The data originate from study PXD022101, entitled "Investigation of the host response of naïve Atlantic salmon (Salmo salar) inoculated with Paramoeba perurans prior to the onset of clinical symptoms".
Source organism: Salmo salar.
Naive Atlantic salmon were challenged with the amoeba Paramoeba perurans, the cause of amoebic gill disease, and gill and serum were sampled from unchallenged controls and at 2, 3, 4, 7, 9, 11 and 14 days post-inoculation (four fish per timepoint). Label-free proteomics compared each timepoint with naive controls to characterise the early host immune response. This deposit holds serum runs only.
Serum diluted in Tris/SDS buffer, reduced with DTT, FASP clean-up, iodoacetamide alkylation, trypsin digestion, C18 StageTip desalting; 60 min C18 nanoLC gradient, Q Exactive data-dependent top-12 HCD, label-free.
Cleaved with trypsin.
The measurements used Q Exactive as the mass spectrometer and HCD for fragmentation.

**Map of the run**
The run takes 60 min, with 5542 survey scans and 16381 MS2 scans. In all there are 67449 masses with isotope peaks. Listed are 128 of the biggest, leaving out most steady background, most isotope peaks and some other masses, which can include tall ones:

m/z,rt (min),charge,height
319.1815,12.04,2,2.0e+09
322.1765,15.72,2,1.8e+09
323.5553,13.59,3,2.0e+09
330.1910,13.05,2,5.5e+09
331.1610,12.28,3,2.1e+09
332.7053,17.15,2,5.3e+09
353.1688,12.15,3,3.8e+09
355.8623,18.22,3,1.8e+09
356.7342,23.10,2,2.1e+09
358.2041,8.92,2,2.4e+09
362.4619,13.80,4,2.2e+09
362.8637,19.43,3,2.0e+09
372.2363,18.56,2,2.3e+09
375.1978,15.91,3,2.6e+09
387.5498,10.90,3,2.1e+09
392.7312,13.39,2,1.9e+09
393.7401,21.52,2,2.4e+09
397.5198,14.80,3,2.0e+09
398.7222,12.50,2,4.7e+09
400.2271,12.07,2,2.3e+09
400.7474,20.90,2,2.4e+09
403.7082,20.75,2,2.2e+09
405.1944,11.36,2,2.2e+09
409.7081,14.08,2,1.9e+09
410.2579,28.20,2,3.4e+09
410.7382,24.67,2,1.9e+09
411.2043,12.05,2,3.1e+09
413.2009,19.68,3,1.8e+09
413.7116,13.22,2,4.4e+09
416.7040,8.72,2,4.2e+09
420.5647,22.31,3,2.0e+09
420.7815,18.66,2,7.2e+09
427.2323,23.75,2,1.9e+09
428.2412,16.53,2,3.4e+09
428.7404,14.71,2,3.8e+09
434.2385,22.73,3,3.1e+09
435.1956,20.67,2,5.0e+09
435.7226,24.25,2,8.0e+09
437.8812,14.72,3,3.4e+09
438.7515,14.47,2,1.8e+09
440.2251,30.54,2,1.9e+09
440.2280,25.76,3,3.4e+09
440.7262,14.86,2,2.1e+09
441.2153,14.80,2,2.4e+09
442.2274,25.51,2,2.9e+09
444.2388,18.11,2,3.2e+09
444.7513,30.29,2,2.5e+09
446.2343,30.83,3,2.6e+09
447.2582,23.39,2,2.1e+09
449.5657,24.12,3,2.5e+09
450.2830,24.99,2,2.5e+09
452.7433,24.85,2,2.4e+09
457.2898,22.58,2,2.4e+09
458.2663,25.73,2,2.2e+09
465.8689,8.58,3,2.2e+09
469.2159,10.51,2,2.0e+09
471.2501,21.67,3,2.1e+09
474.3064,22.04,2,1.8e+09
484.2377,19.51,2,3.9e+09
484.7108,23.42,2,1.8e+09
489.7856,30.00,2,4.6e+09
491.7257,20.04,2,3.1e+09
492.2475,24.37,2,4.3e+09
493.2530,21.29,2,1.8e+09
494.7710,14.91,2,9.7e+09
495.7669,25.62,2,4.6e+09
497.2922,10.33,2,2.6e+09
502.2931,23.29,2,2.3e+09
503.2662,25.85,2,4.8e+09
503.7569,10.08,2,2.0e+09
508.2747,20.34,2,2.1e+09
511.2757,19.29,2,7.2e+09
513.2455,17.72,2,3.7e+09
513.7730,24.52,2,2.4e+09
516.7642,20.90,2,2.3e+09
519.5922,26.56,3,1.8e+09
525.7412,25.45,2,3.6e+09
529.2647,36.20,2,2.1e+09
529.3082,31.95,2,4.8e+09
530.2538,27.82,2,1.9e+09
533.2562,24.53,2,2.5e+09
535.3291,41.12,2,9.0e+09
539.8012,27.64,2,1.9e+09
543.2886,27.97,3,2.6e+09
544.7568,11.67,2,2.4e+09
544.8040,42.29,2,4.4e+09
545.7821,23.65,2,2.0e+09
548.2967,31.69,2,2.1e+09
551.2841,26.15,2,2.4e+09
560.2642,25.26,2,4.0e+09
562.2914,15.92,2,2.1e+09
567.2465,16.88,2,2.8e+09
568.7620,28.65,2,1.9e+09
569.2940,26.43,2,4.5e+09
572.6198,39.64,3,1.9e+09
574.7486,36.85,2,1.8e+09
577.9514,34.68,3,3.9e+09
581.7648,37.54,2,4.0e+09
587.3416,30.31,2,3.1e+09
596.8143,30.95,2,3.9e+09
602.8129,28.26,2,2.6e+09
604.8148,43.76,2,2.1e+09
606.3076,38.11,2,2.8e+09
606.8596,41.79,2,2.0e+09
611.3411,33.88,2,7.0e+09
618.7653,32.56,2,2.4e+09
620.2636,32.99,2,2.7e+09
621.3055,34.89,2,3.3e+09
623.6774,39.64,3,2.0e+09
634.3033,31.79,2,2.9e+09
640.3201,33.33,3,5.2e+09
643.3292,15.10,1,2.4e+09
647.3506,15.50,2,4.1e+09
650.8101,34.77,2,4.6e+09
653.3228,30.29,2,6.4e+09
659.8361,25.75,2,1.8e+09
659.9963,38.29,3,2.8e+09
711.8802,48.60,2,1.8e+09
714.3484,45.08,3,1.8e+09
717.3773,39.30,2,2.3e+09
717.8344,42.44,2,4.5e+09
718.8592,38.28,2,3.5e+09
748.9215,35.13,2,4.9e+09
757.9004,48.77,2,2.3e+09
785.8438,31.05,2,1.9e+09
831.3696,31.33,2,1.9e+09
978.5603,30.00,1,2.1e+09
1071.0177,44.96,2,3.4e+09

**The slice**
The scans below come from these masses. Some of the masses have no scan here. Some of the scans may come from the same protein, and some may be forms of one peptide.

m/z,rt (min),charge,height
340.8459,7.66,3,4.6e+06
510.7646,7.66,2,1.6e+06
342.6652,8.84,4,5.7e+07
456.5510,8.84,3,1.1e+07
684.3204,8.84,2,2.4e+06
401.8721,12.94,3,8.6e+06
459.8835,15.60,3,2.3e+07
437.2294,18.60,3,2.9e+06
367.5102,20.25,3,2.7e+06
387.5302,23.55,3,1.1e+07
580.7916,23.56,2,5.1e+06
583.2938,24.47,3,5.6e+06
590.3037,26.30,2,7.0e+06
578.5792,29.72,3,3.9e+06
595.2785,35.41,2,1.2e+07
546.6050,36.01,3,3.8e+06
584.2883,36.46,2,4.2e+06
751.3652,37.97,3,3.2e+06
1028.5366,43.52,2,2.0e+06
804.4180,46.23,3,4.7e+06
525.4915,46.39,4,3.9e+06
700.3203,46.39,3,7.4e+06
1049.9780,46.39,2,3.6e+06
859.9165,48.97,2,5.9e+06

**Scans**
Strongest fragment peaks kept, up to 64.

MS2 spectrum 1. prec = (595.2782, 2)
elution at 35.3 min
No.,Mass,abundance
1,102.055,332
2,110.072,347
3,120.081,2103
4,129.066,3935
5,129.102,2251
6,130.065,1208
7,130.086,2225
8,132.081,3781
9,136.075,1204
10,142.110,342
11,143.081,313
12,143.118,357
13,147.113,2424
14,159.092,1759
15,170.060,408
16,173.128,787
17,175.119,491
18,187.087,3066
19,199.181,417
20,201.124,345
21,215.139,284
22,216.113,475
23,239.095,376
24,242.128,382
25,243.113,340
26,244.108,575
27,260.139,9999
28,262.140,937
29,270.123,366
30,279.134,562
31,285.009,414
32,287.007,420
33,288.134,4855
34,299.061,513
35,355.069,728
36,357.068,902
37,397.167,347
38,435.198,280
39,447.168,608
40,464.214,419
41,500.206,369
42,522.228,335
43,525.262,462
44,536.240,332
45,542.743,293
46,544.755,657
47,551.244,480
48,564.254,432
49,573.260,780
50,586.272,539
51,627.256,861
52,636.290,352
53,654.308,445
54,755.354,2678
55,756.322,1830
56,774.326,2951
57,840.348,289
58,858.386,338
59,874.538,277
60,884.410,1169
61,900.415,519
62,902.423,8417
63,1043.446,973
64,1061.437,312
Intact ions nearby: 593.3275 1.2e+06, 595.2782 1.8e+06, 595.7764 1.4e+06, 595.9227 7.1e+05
Best candidate: TWFTEQLDK with a sodium ion in place of a proton (+21.982 Da) (unlocalised)
Reliability: 0.90
Ion assignments:
y1 147.113
y2 262.140
y5 654.308
y6 755.354
y7 902.423
y8^2 544.755
b2 288.134
b8 1043.446
y1-H2O 129.102
y1-NH3 130.086
y5-H2O 636.290
y7-H2O 884.410
b2-H2O 270.123
a2 260.139
precursor-H2O^2 586.272
Imm-F 120.081
Imm-W 159.092

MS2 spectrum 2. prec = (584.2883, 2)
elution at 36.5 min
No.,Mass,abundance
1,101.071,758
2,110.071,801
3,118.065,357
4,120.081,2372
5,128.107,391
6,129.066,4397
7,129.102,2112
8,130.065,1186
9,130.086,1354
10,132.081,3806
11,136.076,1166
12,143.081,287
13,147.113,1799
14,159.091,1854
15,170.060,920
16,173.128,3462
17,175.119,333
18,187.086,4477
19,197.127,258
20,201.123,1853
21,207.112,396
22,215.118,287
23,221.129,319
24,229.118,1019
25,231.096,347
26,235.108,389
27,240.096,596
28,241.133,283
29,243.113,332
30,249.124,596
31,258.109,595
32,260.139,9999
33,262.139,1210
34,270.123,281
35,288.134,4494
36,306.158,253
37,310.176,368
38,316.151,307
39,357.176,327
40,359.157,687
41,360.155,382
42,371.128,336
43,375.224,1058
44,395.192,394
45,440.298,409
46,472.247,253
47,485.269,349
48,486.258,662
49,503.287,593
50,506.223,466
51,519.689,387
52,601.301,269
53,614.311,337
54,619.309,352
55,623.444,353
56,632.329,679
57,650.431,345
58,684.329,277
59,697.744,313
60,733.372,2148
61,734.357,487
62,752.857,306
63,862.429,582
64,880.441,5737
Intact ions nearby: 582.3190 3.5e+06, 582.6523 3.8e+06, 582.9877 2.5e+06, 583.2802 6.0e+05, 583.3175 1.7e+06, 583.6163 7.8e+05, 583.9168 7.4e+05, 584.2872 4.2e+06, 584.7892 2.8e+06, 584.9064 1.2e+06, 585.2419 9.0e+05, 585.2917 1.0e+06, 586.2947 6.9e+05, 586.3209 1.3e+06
Against scan 1, this peptide measures about 21.98 Da lighter. Shared peaks include scan 1's b2, y1 and y2. Shifted by that mass: that scan's y5 to 632.329, y6 to 733.372, y7 to 880.441.
Best candidate: TWFTEQLDK
Reliability: 0.99
Ion assignments:
y1 147.113
y2 262.139
y3 375.224
y4 503.287
y5 632.329
y6 733.372
y7 880.441
b2 288.134
y1-H2O 129.102
y1-NH3 130.086
y4-H2O 485.269
y4-NH3 486.258
y5-H2O 614.311
y7-H2O 862.429
b2-H2O 270.123
a2 260.139
internal-LD-CO 201.123
internal-FT-CO 221.129
internal-LD 229.118
internal-TE 231.096
internal-EQ-H2O 240.096
internal-FT 249.124
internal-EQ 258.109
internal-QLD 357.176
internal-TEQ 359.157
internal-FTEQ 506.223
Imm-Q 101.071
Imm-F 120.081
Imm-W 159.091

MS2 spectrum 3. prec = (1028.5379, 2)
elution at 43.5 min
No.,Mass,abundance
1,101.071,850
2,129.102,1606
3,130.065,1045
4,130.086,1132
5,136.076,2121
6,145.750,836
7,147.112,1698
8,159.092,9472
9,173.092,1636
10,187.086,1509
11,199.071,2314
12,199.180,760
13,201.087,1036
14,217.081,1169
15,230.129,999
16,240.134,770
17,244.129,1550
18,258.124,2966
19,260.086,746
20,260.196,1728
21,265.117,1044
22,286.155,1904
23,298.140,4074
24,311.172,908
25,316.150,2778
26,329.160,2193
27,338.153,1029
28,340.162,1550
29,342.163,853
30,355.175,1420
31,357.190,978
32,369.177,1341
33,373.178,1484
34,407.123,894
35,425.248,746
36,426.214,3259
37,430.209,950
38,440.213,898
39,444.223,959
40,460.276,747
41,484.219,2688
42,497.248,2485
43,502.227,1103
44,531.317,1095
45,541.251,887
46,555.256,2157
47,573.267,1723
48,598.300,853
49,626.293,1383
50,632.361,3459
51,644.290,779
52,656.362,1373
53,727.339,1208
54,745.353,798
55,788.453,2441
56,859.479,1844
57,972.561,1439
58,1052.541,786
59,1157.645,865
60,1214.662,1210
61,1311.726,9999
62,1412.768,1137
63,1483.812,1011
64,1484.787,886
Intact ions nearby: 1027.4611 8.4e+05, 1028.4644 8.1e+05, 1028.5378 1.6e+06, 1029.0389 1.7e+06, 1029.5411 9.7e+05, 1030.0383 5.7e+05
Best candidate: ESVWAATPGGQLAGVTAAEIK
Reliability: 0.99
Ion assignments:
y1 147.112
y2 260.196
y4 460.276
y5 531.317
y6 632.361
y8 788.453
y9 859.479
y10 972.561
y12 1157.645
y13 1214.662
y14 1311.726
y14^2 656.362
y15 1412.768
y16 1483.812
b2 217.081
b3 316.150
b4 502.227
b5 573.267
b7 745.353
y1-H2O 129.102
y1-NH3 130.086
b2-H2O 199.071
b3-H2O 298.140
b4-H2O 484.219
b5-H2O 555.256
b6-H2O 626.293
b7-H2O 727.339
internal-AT 173.092
internal-AE 201.087
internal-WA-CO 230.129
internal-AAT 244.129
internal-WA 258.124
internal-VW 286.155
internal-WAA 329.160
internal-PGGQ 340.162
internal-VWA 357.190
internal-WAAT 430.209
internal-SVWA 444.223
Imm-Q 101.071
Imm-W 159.092

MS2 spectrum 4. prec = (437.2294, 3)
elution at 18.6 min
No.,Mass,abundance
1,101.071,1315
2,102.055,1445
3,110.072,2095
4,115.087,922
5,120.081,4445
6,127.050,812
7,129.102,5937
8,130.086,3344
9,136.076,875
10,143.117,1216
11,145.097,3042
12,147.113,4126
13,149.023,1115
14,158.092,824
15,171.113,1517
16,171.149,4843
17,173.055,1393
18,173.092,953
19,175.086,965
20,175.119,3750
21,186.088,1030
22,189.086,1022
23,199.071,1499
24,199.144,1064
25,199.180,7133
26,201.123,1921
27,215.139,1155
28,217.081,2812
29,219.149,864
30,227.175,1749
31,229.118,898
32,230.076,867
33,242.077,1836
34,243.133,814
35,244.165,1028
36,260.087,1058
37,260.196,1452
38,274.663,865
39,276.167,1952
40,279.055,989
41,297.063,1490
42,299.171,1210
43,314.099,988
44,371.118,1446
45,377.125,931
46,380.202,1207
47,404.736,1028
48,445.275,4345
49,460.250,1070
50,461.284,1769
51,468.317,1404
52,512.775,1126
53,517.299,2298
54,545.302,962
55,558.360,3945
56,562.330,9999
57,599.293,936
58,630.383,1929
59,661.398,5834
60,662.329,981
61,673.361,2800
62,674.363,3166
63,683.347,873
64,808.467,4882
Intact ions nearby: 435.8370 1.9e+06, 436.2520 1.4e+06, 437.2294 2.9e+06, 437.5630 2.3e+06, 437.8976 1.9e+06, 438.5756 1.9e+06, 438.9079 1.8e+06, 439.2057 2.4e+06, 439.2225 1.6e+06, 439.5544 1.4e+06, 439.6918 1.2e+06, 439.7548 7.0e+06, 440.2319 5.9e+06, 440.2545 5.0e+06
Best candidate: IGDSEFVTK[Carbamidomethyl]TR
Reliability: 0.90
Ion assignments:
y1 175.119
y2 276.167
y3 461.284
y4 562.330
y5 661.398
y6 808.467
y6^2 404.736
y8^2 512.775
b2 171.113
y1-NH3 158.092
y4-NH3 545.302
y7-H2O^2 460.250
a2 143.117
internal-GDS-H2O 242.077
internal-GDS 260.087
Imm-E 102.055
Imm-F 120.081

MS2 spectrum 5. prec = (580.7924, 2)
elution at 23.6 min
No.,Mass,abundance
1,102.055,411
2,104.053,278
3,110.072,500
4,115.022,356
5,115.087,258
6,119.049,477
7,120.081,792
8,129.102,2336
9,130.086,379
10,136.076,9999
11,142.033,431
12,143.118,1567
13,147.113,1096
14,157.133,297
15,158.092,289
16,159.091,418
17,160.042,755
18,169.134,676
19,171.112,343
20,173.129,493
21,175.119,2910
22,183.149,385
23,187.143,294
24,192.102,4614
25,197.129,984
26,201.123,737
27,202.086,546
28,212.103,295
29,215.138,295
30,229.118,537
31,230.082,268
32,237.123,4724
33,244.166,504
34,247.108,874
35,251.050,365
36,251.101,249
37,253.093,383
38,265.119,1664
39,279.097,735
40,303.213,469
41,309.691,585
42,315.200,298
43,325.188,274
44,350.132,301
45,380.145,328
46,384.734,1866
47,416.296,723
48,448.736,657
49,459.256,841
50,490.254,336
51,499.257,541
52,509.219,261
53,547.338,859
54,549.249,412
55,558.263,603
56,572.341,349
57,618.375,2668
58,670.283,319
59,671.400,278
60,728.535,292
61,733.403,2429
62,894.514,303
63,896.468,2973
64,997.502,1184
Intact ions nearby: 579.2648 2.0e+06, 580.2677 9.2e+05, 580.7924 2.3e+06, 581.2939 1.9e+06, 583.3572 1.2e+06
Best candidate: YTYDAMLKR
Reliability: 0.99
Ion assignments:
y1 175.119
y2 303.213
y3 416.296
y4 547.338
y5 618.375
y5^2 309.691
y6 733.403
y7 896.468
y7^2 448.736
y8 997.502
y8^2 499.257
b2 265.119
y1-NH3 158.092
y8-H2O^2 490.254
b2-H2O 247.108
a2 237.123
internal-YD-CO 251.101
internal-YD 279.097
internal-YDA 350.132
internal-TYD 380.145
Imm-M 104.053
Imm-Y 136.076

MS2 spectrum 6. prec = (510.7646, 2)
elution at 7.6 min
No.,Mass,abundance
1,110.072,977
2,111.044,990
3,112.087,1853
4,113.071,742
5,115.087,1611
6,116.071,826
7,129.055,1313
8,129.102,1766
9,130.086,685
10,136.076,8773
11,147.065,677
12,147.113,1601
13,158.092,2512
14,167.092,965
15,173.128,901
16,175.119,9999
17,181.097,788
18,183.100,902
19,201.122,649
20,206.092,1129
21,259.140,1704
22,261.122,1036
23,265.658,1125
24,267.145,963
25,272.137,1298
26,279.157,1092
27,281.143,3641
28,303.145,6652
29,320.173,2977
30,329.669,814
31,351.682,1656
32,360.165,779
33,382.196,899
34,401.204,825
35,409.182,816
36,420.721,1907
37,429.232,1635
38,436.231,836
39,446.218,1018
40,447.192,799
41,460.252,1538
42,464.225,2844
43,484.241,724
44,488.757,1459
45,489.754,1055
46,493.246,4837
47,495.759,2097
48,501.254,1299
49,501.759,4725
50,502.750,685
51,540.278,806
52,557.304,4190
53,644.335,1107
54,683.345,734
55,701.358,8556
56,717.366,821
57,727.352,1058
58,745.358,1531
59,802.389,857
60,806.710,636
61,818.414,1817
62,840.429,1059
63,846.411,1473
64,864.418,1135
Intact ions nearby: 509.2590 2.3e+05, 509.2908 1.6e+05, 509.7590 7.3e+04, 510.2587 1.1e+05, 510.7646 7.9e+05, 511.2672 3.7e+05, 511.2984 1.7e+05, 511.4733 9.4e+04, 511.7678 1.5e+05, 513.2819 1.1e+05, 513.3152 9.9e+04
Best candidate: YRGSPPSTR
Reliability: 0.99
Ion assignments:
y1 175.119
y4 460.252
y5 557.304
y5^2 279.157
y6 644.335
y7 701.358
y8^2 429.232
b2 320.173
b4 464.225
b5^2 281.143
b6^2 329.669
b7 745.358
b8 846.411
y1-NH3 158.092
y2-NH3 259.140
y5-NH3 540.278
y7-H2O 683.345
y8-NH3 840.429
y8-NH3^2 420.721
b2-NH3 303.145
b3-NH3 360.165
b4-H2O 446.218
b5-H2O^2 272.137
b7-H2O 727.352
a4 436.231
a7 717.366
a8 818.414
precursor-H2O^2 501.759
Imm-R-NH3 112.087
Imm-Y 136.076

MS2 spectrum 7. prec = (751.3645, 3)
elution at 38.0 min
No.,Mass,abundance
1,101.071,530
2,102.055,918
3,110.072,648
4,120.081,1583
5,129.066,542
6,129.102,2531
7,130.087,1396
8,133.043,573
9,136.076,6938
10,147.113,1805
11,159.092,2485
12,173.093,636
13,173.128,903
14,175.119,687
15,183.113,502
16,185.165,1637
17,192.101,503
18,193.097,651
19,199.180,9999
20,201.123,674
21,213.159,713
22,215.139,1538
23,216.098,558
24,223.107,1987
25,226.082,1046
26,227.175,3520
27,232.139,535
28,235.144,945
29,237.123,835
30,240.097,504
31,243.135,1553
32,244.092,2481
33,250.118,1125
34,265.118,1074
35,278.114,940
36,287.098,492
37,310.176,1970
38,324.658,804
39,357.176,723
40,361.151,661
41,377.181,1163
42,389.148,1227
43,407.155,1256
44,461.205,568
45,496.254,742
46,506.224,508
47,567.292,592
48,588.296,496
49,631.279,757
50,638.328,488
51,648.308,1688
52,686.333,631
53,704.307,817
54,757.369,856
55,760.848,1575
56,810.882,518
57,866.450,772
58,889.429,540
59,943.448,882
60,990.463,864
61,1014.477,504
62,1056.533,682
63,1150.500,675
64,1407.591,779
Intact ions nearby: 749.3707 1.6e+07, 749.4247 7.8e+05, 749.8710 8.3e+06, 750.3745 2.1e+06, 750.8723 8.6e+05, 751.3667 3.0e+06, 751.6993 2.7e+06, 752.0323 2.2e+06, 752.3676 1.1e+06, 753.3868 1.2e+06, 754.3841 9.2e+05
Best candidate: LLENYVIEQC[Carbamidomethyl]TGH[Carbamidomethyl]AAWYK
Reliability: 0.70
Ion assignments:
y1 147.113
y2 310.176
y3 496.254
y4 567.292
y5 638.328
y7 889.429
y9 1150.500
y11 1407.591
y11^2 704.307
y12^2 760.848
b2 227.175
y1-H2O 129.102
y1-NH3 130.087
y10-NH3^2 631.279
a2 199.180
internal-VI-CO 185.165
internal-VI 213.159
internal-LE-CO 215.139
internal-EN-CO 216.098
internal-EN-H2O 226.082
internal-LE 243.135
internal-EN 244.092
internal-NY-CO 250.118
internal-NY 278.114
internal-LEN 357.176
internal-NYV 377.181
internal-ENY-H2O 389.148
internal-ENY 407.155
internal-ENYV 506.224
Imm-Q 101.071
Imm-E 102.055
Imm-H 110.072
Imm-C(cam) 133.043
Imm-Y 136.076
Imm-W 159.092

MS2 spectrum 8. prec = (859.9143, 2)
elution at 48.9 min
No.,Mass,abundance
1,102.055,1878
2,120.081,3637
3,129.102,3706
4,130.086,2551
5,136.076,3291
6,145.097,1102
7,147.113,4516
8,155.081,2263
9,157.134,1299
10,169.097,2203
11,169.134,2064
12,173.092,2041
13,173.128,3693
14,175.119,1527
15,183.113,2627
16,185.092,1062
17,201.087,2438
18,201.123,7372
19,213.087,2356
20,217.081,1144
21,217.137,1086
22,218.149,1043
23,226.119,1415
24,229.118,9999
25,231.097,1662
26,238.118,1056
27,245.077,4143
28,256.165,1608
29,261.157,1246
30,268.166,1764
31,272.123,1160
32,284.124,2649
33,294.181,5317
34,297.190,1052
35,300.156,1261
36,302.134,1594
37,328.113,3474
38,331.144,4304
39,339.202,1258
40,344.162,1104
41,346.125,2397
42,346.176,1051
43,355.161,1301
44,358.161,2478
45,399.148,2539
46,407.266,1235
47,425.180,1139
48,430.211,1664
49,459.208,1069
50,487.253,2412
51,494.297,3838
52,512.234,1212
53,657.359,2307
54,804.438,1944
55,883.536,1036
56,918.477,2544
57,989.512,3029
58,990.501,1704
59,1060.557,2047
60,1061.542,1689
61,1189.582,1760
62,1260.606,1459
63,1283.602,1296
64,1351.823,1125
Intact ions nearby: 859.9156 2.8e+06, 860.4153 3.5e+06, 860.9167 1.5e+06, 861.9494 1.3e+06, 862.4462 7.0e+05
Best candidate: LDETAEAANFYSIFK
Reliability: 0.99
Ion assignments:
y1 147.113
y2 294.181
y3 407.266
y4 494.297
y5 657.359
y6 804.438
y7 918.477
y8 989.512
y9 1060.557
y10 1189.582
b2 229.118
b3 358.161
b4 459.208
y1-H2O 129.102
y1-NH3 130.086
b5-H2O 512.234
a2 201.123
internal-TA-CO 145.097
internal-TA-H2O 155.081
internal-TA 173.092
internal-AE 201.087
internal-ET-H2O 213.087
internal-DE-CO 217.081
internal-ET 231.097
internal-DE 245.077
internal-IF 261.157
internal-AEA 272.123
internal-ETA-H2O 284.124
internal-ETA 302.134
internal-DET-H2O 328.113
internal-DET 346.125
internal-NFY 425.180
Imm-E 102.055
Imm-F 120.081
Imm-Y 136.076

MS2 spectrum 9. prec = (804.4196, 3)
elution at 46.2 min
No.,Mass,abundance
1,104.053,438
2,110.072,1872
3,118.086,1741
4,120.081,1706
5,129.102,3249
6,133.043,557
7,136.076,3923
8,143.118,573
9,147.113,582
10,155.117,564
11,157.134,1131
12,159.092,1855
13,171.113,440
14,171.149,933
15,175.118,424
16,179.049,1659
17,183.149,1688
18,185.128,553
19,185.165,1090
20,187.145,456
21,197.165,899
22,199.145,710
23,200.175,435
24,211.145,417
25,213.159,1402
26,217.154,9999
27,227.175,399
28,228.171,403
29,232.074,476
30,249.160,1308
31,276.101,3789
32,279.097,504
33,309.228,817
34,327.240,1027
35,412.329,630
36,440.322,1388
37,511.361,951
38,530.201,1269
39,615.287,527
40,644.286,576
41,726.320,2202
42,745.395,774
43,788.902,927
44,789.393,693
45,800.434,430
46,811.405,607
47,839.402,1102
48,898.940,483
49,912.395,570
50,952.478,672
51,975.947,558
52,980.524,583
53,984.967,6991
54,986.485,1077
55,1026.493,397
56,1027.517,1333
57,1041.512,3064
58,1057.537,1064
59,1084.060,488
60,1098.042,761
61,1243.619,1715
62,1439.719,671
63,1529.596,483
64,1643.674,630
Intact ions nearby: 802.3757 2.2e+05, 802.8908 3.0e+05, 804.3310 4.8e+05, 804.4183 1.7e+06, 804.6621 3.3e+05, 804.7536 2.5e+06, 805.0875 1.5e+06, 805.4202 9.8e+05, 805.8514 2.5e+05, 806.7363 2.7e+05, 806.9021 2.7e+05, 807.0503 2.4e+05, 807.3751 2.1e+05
Best candidate: KVVIAC[Carbamidomethyl]EQEWPVHYGGDIIVV
Reliability: 0.99
Ion assignments:
y1 118.086
y2 217.154
b2 228.171
b3 327.240
b4 440.322
b5 511.361
b7 800.434
b9 1057.537
b10 1243.619
b13^2 788.902
b15^2 898.940
b17^2 984.967
b18^2 1041.512
b19^2 1098.042
y2-H2O 199.145
b2-NH3 211.145
b3-H2O 309.228
b3-H2O^2 155.117
a2 200.175
a4 412.329
internal-IA-CO 157.134
internal-IA 185.128
internal-VI-CO 185.165
internal-VI 213.159
internal-II 227.175
internal-AC[Carbamidomethyl] 232.074
Imm-H 110.072
Imm-C(cam) 133.043
Imm-Y 136.076
Imm-W 159.092

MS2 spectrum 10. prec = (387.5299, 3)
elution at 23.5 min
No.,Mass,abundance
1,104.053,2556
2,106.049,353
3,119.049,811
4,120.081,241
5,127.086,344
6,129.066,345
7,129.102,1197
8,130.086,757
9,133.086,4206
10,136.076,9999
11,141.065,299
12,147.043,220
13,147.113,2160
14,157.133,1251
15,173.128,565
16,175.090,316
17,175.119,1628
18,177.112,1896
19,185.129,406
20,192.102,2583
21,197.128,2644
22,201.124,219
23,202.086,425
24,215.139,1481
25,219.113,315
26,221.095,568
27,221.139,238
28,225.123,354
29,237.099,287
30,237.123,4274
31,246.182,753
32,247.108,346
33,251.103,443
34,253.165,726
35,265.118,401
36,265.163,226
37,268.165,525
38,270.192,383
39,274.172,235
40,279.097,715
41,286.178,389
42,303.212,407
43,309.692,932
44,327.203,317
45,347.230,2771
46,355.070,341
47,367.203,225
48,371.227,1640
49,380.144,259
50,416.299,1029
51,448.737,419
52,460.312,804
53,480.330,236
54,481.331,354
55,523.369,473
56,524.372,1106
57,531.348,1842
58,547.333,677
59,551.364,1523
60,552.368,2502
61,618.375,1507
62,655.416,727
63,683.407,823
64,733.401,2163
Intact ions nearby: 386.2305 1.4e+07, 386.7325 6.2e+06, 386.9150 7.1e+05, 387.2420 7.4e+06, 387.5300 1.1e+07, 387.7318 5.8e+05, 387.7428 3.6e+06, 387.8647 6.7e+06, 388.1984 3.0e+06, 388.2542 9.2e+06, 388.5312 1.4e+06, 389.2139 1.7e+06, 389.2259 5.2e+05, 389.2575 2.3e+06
Same neutral mass as scan 5, in a different charge state and at about the same time. Recurring here: that scan's y1, y2, y3, y4, y5, y5^2, y6 and y7^2.
Best candidate: YTYDAMLKR
Reliability: 0.99
Ion assignments:
y1 175.119
y2 303.212
y3 416.299
y4 547.333
y4^2 274.172
y5 618.375
y5^2 309.692
y6 733.401
y6^2 367.203
y7^2 448.737
b2 265.118
b2-H2O 247.108
a2 237.123
internal-TYD 380.144
Imm-M 104.053
Imm-Y 136.076

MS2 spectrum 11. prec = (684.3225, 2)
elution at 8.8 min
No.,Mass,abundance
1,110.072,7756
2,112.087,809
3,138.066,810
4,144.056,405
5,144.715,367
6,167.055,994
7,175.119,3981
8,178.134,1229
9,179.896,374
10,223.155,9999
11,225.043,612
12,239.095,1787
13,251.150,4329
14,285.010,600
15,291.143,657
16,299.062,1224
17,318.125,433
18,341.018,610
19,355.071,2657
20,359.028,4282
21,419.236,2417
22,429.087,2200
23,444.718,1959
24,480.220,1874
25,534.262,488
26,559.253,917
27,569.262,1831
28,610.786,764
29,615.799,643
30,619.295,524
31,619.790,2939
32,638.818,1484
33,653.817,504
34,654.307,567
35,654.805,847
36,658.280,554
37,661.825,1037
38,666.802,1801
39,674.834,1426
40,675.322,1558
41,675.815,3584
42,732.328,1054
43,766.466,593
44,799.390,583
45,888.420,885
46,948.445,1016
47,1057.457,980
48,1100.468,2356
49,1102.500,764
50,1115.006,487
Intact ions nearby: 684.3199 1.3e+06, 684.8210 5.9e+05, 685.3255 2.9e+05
Best candidate: HIGGDRYPHC[Carbamidomethyl]R
Reliability: 0.99
Ion assignments:
y1 175.119
y4 569.262
y5 732.328
y6 888.420
y6^2 444.718
y9^2 559.253
y10^2 615.799
b2 251.150
b5 480.220
b7 799.390
y2-NH3 318.125
y9-NH3 1100.468
b6-NH3 619.295
a2 223.155
precursor-H2O^2 675.322
precursor-NH3^2 675.815
Imm-H 110.072
Imm-R-NH3 112.087

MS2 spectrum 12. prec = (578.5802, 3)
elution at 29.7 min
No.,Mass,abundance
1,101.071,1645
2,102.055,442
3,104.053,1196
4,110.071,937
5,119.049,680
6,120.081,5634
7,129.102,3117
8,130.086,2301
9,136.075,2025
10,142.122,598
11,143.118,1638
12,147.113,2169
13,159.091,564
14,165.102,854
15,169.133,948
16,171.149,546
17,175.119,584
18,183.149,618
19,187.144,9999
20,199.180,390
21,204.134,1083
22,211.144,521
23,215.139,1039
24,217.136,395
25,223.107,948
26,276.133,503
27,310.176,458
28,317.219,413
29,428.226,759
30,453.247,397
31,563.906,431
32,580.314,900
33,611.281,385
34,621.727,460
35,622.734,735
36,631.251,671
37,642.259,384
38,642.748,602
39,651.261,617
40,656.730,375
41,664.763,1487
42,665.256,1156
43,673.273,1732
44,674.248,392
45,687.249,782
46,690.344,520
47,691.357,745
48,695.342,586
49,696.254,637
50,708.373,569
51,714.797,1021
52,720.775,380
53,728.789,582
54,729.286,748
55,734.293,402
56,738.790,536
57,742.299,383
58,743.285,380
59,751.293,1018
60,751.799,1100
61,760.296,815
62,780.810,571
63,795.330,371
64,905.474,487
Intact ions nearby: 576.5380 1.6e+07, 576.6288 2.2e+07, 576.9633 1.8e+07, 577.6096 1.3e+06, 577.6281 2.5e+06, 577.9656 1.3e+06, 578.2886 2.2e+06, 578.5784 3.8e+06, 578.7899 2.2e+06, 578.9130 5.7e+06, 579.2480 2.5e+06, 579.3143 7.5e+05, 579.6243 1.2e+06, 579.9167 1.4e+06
Best candidate: none found

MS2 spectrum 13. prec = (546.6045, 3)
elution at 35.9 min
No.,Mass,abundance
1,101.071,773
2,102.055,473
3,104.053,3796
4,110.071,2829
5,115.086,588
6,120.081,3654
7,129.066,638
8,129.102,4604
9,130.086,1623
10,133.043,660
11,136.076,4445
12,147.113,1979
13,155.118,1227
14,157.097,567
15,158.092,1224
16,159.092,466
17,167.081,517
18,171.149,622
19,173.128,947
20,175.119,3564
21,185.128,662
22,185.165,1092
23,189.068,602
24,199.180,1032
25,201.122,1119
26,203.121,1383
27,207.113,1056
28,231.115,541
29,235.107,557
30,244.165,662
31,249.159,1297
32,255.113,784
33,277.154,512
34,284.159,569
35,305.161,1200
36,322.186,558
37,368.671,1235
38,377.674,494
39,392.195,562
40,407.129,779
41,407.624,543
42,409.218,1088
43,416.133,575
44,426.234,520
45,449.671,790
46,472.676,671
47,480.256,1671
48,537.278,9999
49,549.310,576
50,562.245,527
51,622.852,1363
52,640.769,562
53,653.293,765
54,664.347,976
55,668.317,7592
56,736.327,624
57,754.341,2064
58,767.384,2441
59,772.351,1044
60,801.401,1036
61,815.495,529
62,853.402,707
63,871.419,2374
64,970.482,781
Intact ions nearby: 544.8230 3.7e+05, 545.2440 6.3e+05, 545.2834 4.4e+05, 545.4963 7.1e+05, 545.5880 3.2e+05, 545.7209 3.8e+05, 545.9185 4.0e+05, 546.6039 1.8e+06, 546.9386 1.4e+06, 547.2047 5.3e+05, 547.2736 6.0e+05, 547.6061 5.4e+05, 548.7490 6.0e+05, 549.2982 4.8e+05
Best candidate: KYDYTTVVMGASFR
Reliability: 0.99
Ion assignments:
y1 175.119
y2 322.186
y3 409.218
y4 480.256
y5 537.278
y6 668.317
y7 767.384
b6 772.351
b7 871.419
b8 970.482
y1-NH3 158.092
y2-NH3 305.161
y3-NH3 392.195
b5-H2O 653.293
b6-H2O 754.341
b6-H2O^2 377.674
b7-H2O 853.402
internal-GA-CO 101.071
internal-GA 129.066
internal-TV-CO 173.128
internal-MG 189.068
internal-TV 201.122
internal-VM-CO 203.121
internal-SF-CO 207.113
internal-VM 231.115
internal-SF 235.107
Imm-M 104.053
Imm-F 120.081
Imm-Y 136.076

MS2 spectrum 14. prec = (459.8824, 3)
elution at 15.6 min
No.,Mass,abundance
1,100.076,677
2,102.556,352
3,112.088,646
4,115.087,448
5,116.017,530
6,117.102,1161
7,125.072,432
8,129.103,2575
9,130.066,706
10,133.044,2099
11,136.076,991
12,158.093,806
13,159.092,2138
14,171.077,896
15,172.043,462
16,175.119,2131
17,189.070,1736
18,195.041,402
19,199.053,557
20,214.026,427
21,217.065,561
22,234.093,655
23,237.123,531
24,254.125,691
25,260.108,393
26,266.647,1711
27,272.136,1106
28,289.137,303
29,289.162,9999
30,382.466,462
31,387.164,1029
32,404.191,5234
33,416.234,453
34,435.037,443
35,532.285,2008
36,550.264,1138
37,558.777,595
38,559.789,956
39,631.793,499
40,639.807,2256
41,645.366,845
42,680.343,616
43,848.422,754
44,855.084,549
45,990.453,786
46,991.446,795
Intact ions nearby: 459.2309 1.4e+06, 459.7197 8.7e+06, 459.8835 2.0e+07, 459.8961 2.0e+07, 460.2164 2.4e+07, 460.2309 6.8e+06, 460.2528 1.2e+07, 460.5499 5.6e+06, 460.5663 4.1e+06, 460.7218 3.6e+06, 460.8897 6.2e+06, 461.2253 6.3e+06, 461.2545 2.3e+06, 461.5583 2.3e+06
Best candidate: C[Carbamidomethyl]TNNGWIKDGGR
Reliability: 0.99
Ion assignments:
y1 175.119
y3 289.162
y4 404.191
y5 532.285
y5^2 266.647
y6 645.366
y7^2 416.234
y10^2 558.777
y1-NH3 158.093
y3-NH3 272.136
y4-NH3 387.164
y10-NH3^2 550.264
a1 133.044
a2 234.093
Imm-R-NH3 112.088
Imm-W 159.092

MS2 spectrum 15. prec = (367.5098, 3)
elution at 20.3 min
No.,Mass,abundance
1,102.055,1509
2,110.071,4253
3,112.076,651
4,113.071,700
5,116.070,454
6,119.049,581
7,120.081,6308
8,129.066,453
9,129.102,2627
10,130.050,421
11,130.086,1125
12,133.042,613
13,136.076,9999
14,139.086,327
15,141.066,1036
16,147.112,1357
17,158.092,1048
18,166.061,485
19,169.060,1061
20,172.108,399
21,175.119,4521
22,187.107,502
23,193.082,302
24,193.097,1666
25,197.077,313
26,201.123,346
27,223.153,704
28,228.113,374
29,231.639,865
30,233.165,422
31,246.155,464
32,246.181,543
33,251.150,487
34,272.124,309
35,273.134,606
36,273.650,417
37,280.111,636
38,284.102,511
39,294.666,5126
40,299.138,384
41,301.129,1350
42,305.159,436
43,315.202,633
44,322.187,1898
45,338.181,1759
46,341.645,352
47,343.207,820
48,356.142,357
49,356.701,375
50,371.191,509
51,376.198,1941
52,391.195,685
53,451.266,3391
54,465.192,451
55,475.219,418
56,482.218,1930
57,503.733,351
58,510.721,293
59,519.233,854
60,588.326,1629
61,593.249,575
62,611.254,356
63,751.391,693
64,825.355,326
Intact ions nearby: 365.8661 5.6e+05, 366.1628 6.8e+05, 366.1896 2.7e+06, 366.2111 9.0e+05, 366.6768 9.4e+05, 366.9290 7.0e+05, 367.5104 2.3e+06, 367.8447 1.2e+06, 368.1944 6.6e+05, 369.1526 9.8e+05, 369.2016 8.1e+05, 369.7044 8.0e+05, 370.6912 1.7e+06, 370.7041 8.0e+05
Best candidate: EGYYHIYR
Reliability: 0.99
Ion assignments:
y1 175.119
y2 338.181
y3 451.266
y4 588.326
y4^2 294.666
y5 751.391
y5^2 376.198
y1-NH3 158.092
b2-H2O 169.060
a1 102.055
internal-HI-CO 223.153
internal-HI 251.150
internal-YH-CO 273.134
internal-YH 301.129
Imm-H 110.071
Imm-Y 136.076

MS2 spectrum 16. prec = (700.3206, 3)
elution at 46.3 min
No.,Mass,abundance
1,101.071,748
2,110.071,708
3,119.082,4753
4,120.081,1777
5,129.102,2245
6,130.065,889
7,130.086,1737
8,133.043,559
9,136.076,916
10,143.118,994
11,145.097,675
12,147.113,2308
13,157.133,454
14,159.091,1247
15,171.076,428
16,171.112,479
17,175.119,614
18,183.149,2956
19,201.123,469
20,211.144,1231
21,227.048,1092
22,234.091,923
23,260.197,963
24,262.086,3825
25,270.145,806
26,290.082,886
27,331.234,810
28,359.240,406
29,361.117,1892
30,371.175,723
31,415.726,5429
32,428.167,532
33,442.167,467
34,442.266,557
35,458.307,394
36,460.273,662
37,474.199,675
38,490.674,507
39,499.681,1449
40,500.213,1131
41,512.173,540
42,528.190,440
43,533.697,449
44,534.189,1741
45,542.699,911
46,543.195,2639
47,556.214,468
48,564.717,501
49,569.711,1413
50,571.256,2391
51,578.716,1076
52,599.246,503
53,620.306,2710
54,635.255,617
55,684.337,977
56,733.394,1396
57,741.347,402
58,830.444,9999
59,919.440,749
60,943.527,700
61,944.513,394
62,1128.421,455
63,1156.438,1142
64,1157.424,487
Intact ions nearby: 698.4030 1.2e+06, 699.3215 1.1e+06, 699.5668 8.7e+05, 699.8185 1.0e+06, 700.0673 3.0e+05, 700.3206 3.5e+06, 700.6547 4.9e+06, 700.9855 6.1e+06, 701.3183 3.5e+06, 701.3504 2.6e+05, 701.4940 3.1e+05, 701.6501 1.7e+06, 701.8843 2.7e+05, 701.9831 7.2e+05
Best candidate: TC[Carbamidomethyl]VEQGWDSALPIC[Carbamidomethyl]EALK with a sodium ion in place of a proton (+21.982 Da) (unlocalised)
Reliability: 0.90
Ion assignments:
y1 147.113
y2 260.197
y3 331.234
y4 460.273
y5 620.306
y6 733.394
y7 830.444
y7^2 415.726
y8 943.527
y16^2 919.440
b2 262.086
b10 1156.438
y1-H2O 129.102
y1-NH3 130.086
y4-H2O 442.266
a2 234.091
internal-LP-CO 183.149
internal-LP 211.144
internal-C[Carbamidomethyl]E 290.082
internal-C[Carbamidomethyl]EA 361.117
internal-PIC[Carbamidomethyl] 371.175
internal-IC[Carbamidomethyl]EA 474.199
internal-PIC[Carbamidomethyl]EA 571.256
internal-PIC[Carbamidomethyl]EAL 684.337
Imm-Q 101.071
Imm-C(cam) 133.043
Imm-W 159.091

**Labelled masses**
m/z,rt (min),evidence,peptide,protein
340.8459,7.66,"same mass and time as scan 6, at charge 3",YRGSPPSTR,Ribonuclease-like 3 (A0A1S3RS25)
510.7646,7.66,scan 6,YRGSPPSTR,Ribonuclease-like 3 (A0A1S3RS25)
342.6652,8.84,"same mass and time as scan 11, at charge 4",HIGGDRYPHC[Carbamidomethyl]R,Ribonuclease-like 3 (A0A1S3RS25)
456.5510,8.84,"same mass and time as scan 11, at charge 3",HIGGDRYPHC[Carbamidomethyl]R,Ribonuclease-like 3 (A0A1S3RS25)
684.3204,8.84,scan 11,HIGGDRYPHC[Carbamidomethyl]R,Ribonuclease-like 3 (A0A1S3RS25)
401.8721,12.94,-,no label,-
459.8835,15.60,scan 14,C[Carbamidomethyl]TNNGWIKDGGR,Complement factor H (A0ABM3CBC1)
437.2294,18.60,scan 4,IGDSEFVTK[Carbamidomethyl]TR,apoc1
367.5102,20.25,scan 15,EGYYHIYR,a variant or close relative of Complement factor H (A0ABM3CBC1)
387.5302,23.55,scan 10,YTYDAMLKR,EPD
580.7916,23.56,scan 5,YTYDAMLKR,EPD
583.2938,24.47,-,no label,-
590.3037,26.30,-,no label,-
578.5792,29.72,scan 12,no label,-
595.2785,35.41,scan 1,"TWFTEQLDK and a sodium ion in place of a proton (+21.982 Da), position not fixed by the fragments",apoc1
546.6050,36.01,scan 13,KYDYTTVVMGASFR,Transaldolase (A0ABM3E089)
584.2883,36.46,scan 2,TWFTEQLDK,apoc1
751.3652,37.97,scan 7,LLENYVIEQC[Carbamidomethyl]TGH[Carbamidomethyl]AAWYK (uncertain),"Lectin (A0A1S3QVR5), if the peptide is right"
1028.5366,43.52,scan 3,ESVWAATPGGQLAGVTAAEIK,PROF2
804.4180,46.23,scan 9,KVVIAC[Carbamidomethyl]EQEWPVHYGGDIIVV,Ribonuclease-like 3 (A0A1S3RS25)
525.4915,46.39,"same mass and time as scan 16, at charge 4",TC[Carbamidomethyl]VEQGWDSALPIC[Carbamidomethyl]EALK + a sodium ion in place of a proton (+21.982 Da) (site open),Complement factor H (A0ABM3CBC1)
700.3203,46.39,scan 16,TC[Carbamidomethyl]VEQGWDSALPIC[Carbamidomethyl]EALK with a sodium ion in place of a proton (+21.982 Da) (unlocalised),Complement factor H (A0ABM3CBC1)
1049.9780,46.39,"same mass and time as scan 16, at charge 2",TC[Carbamidomethyl]VEQGWDSALPIC[Carbamidomethyl]EALK with a sodium ion in place of a proton (+21.982 Da) (unlocalised),Complement factor H (A0ABM3CBC1)
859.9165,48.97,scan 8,LDETAEAANFYSIFK,EPD

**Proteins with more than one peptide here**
- Scans 1, 2 and 4: 2 peptides of Apolipoprotein C-I (apoc1, A0A1S3N6L4). These scans cover residues 56-75 of its 87 residues.
- Scans 5, 8 and 10: 2 peptides of Ependymin (EPD, B9ELZ0). These scans cover residues 45-53 and 197-211 of its 217 residues.
- Scans 6, 9 and 11: 3 peptides of Ribonuclease-like 3 (LOC106604501, A0A1S3RS25). These scans cover residues 107-147 of its 147 residues.
- Scans 14, 15 and 16: 3 peptides of Complement factor H (LOC106595673, A0ABM3CBC1) or of its close relatives.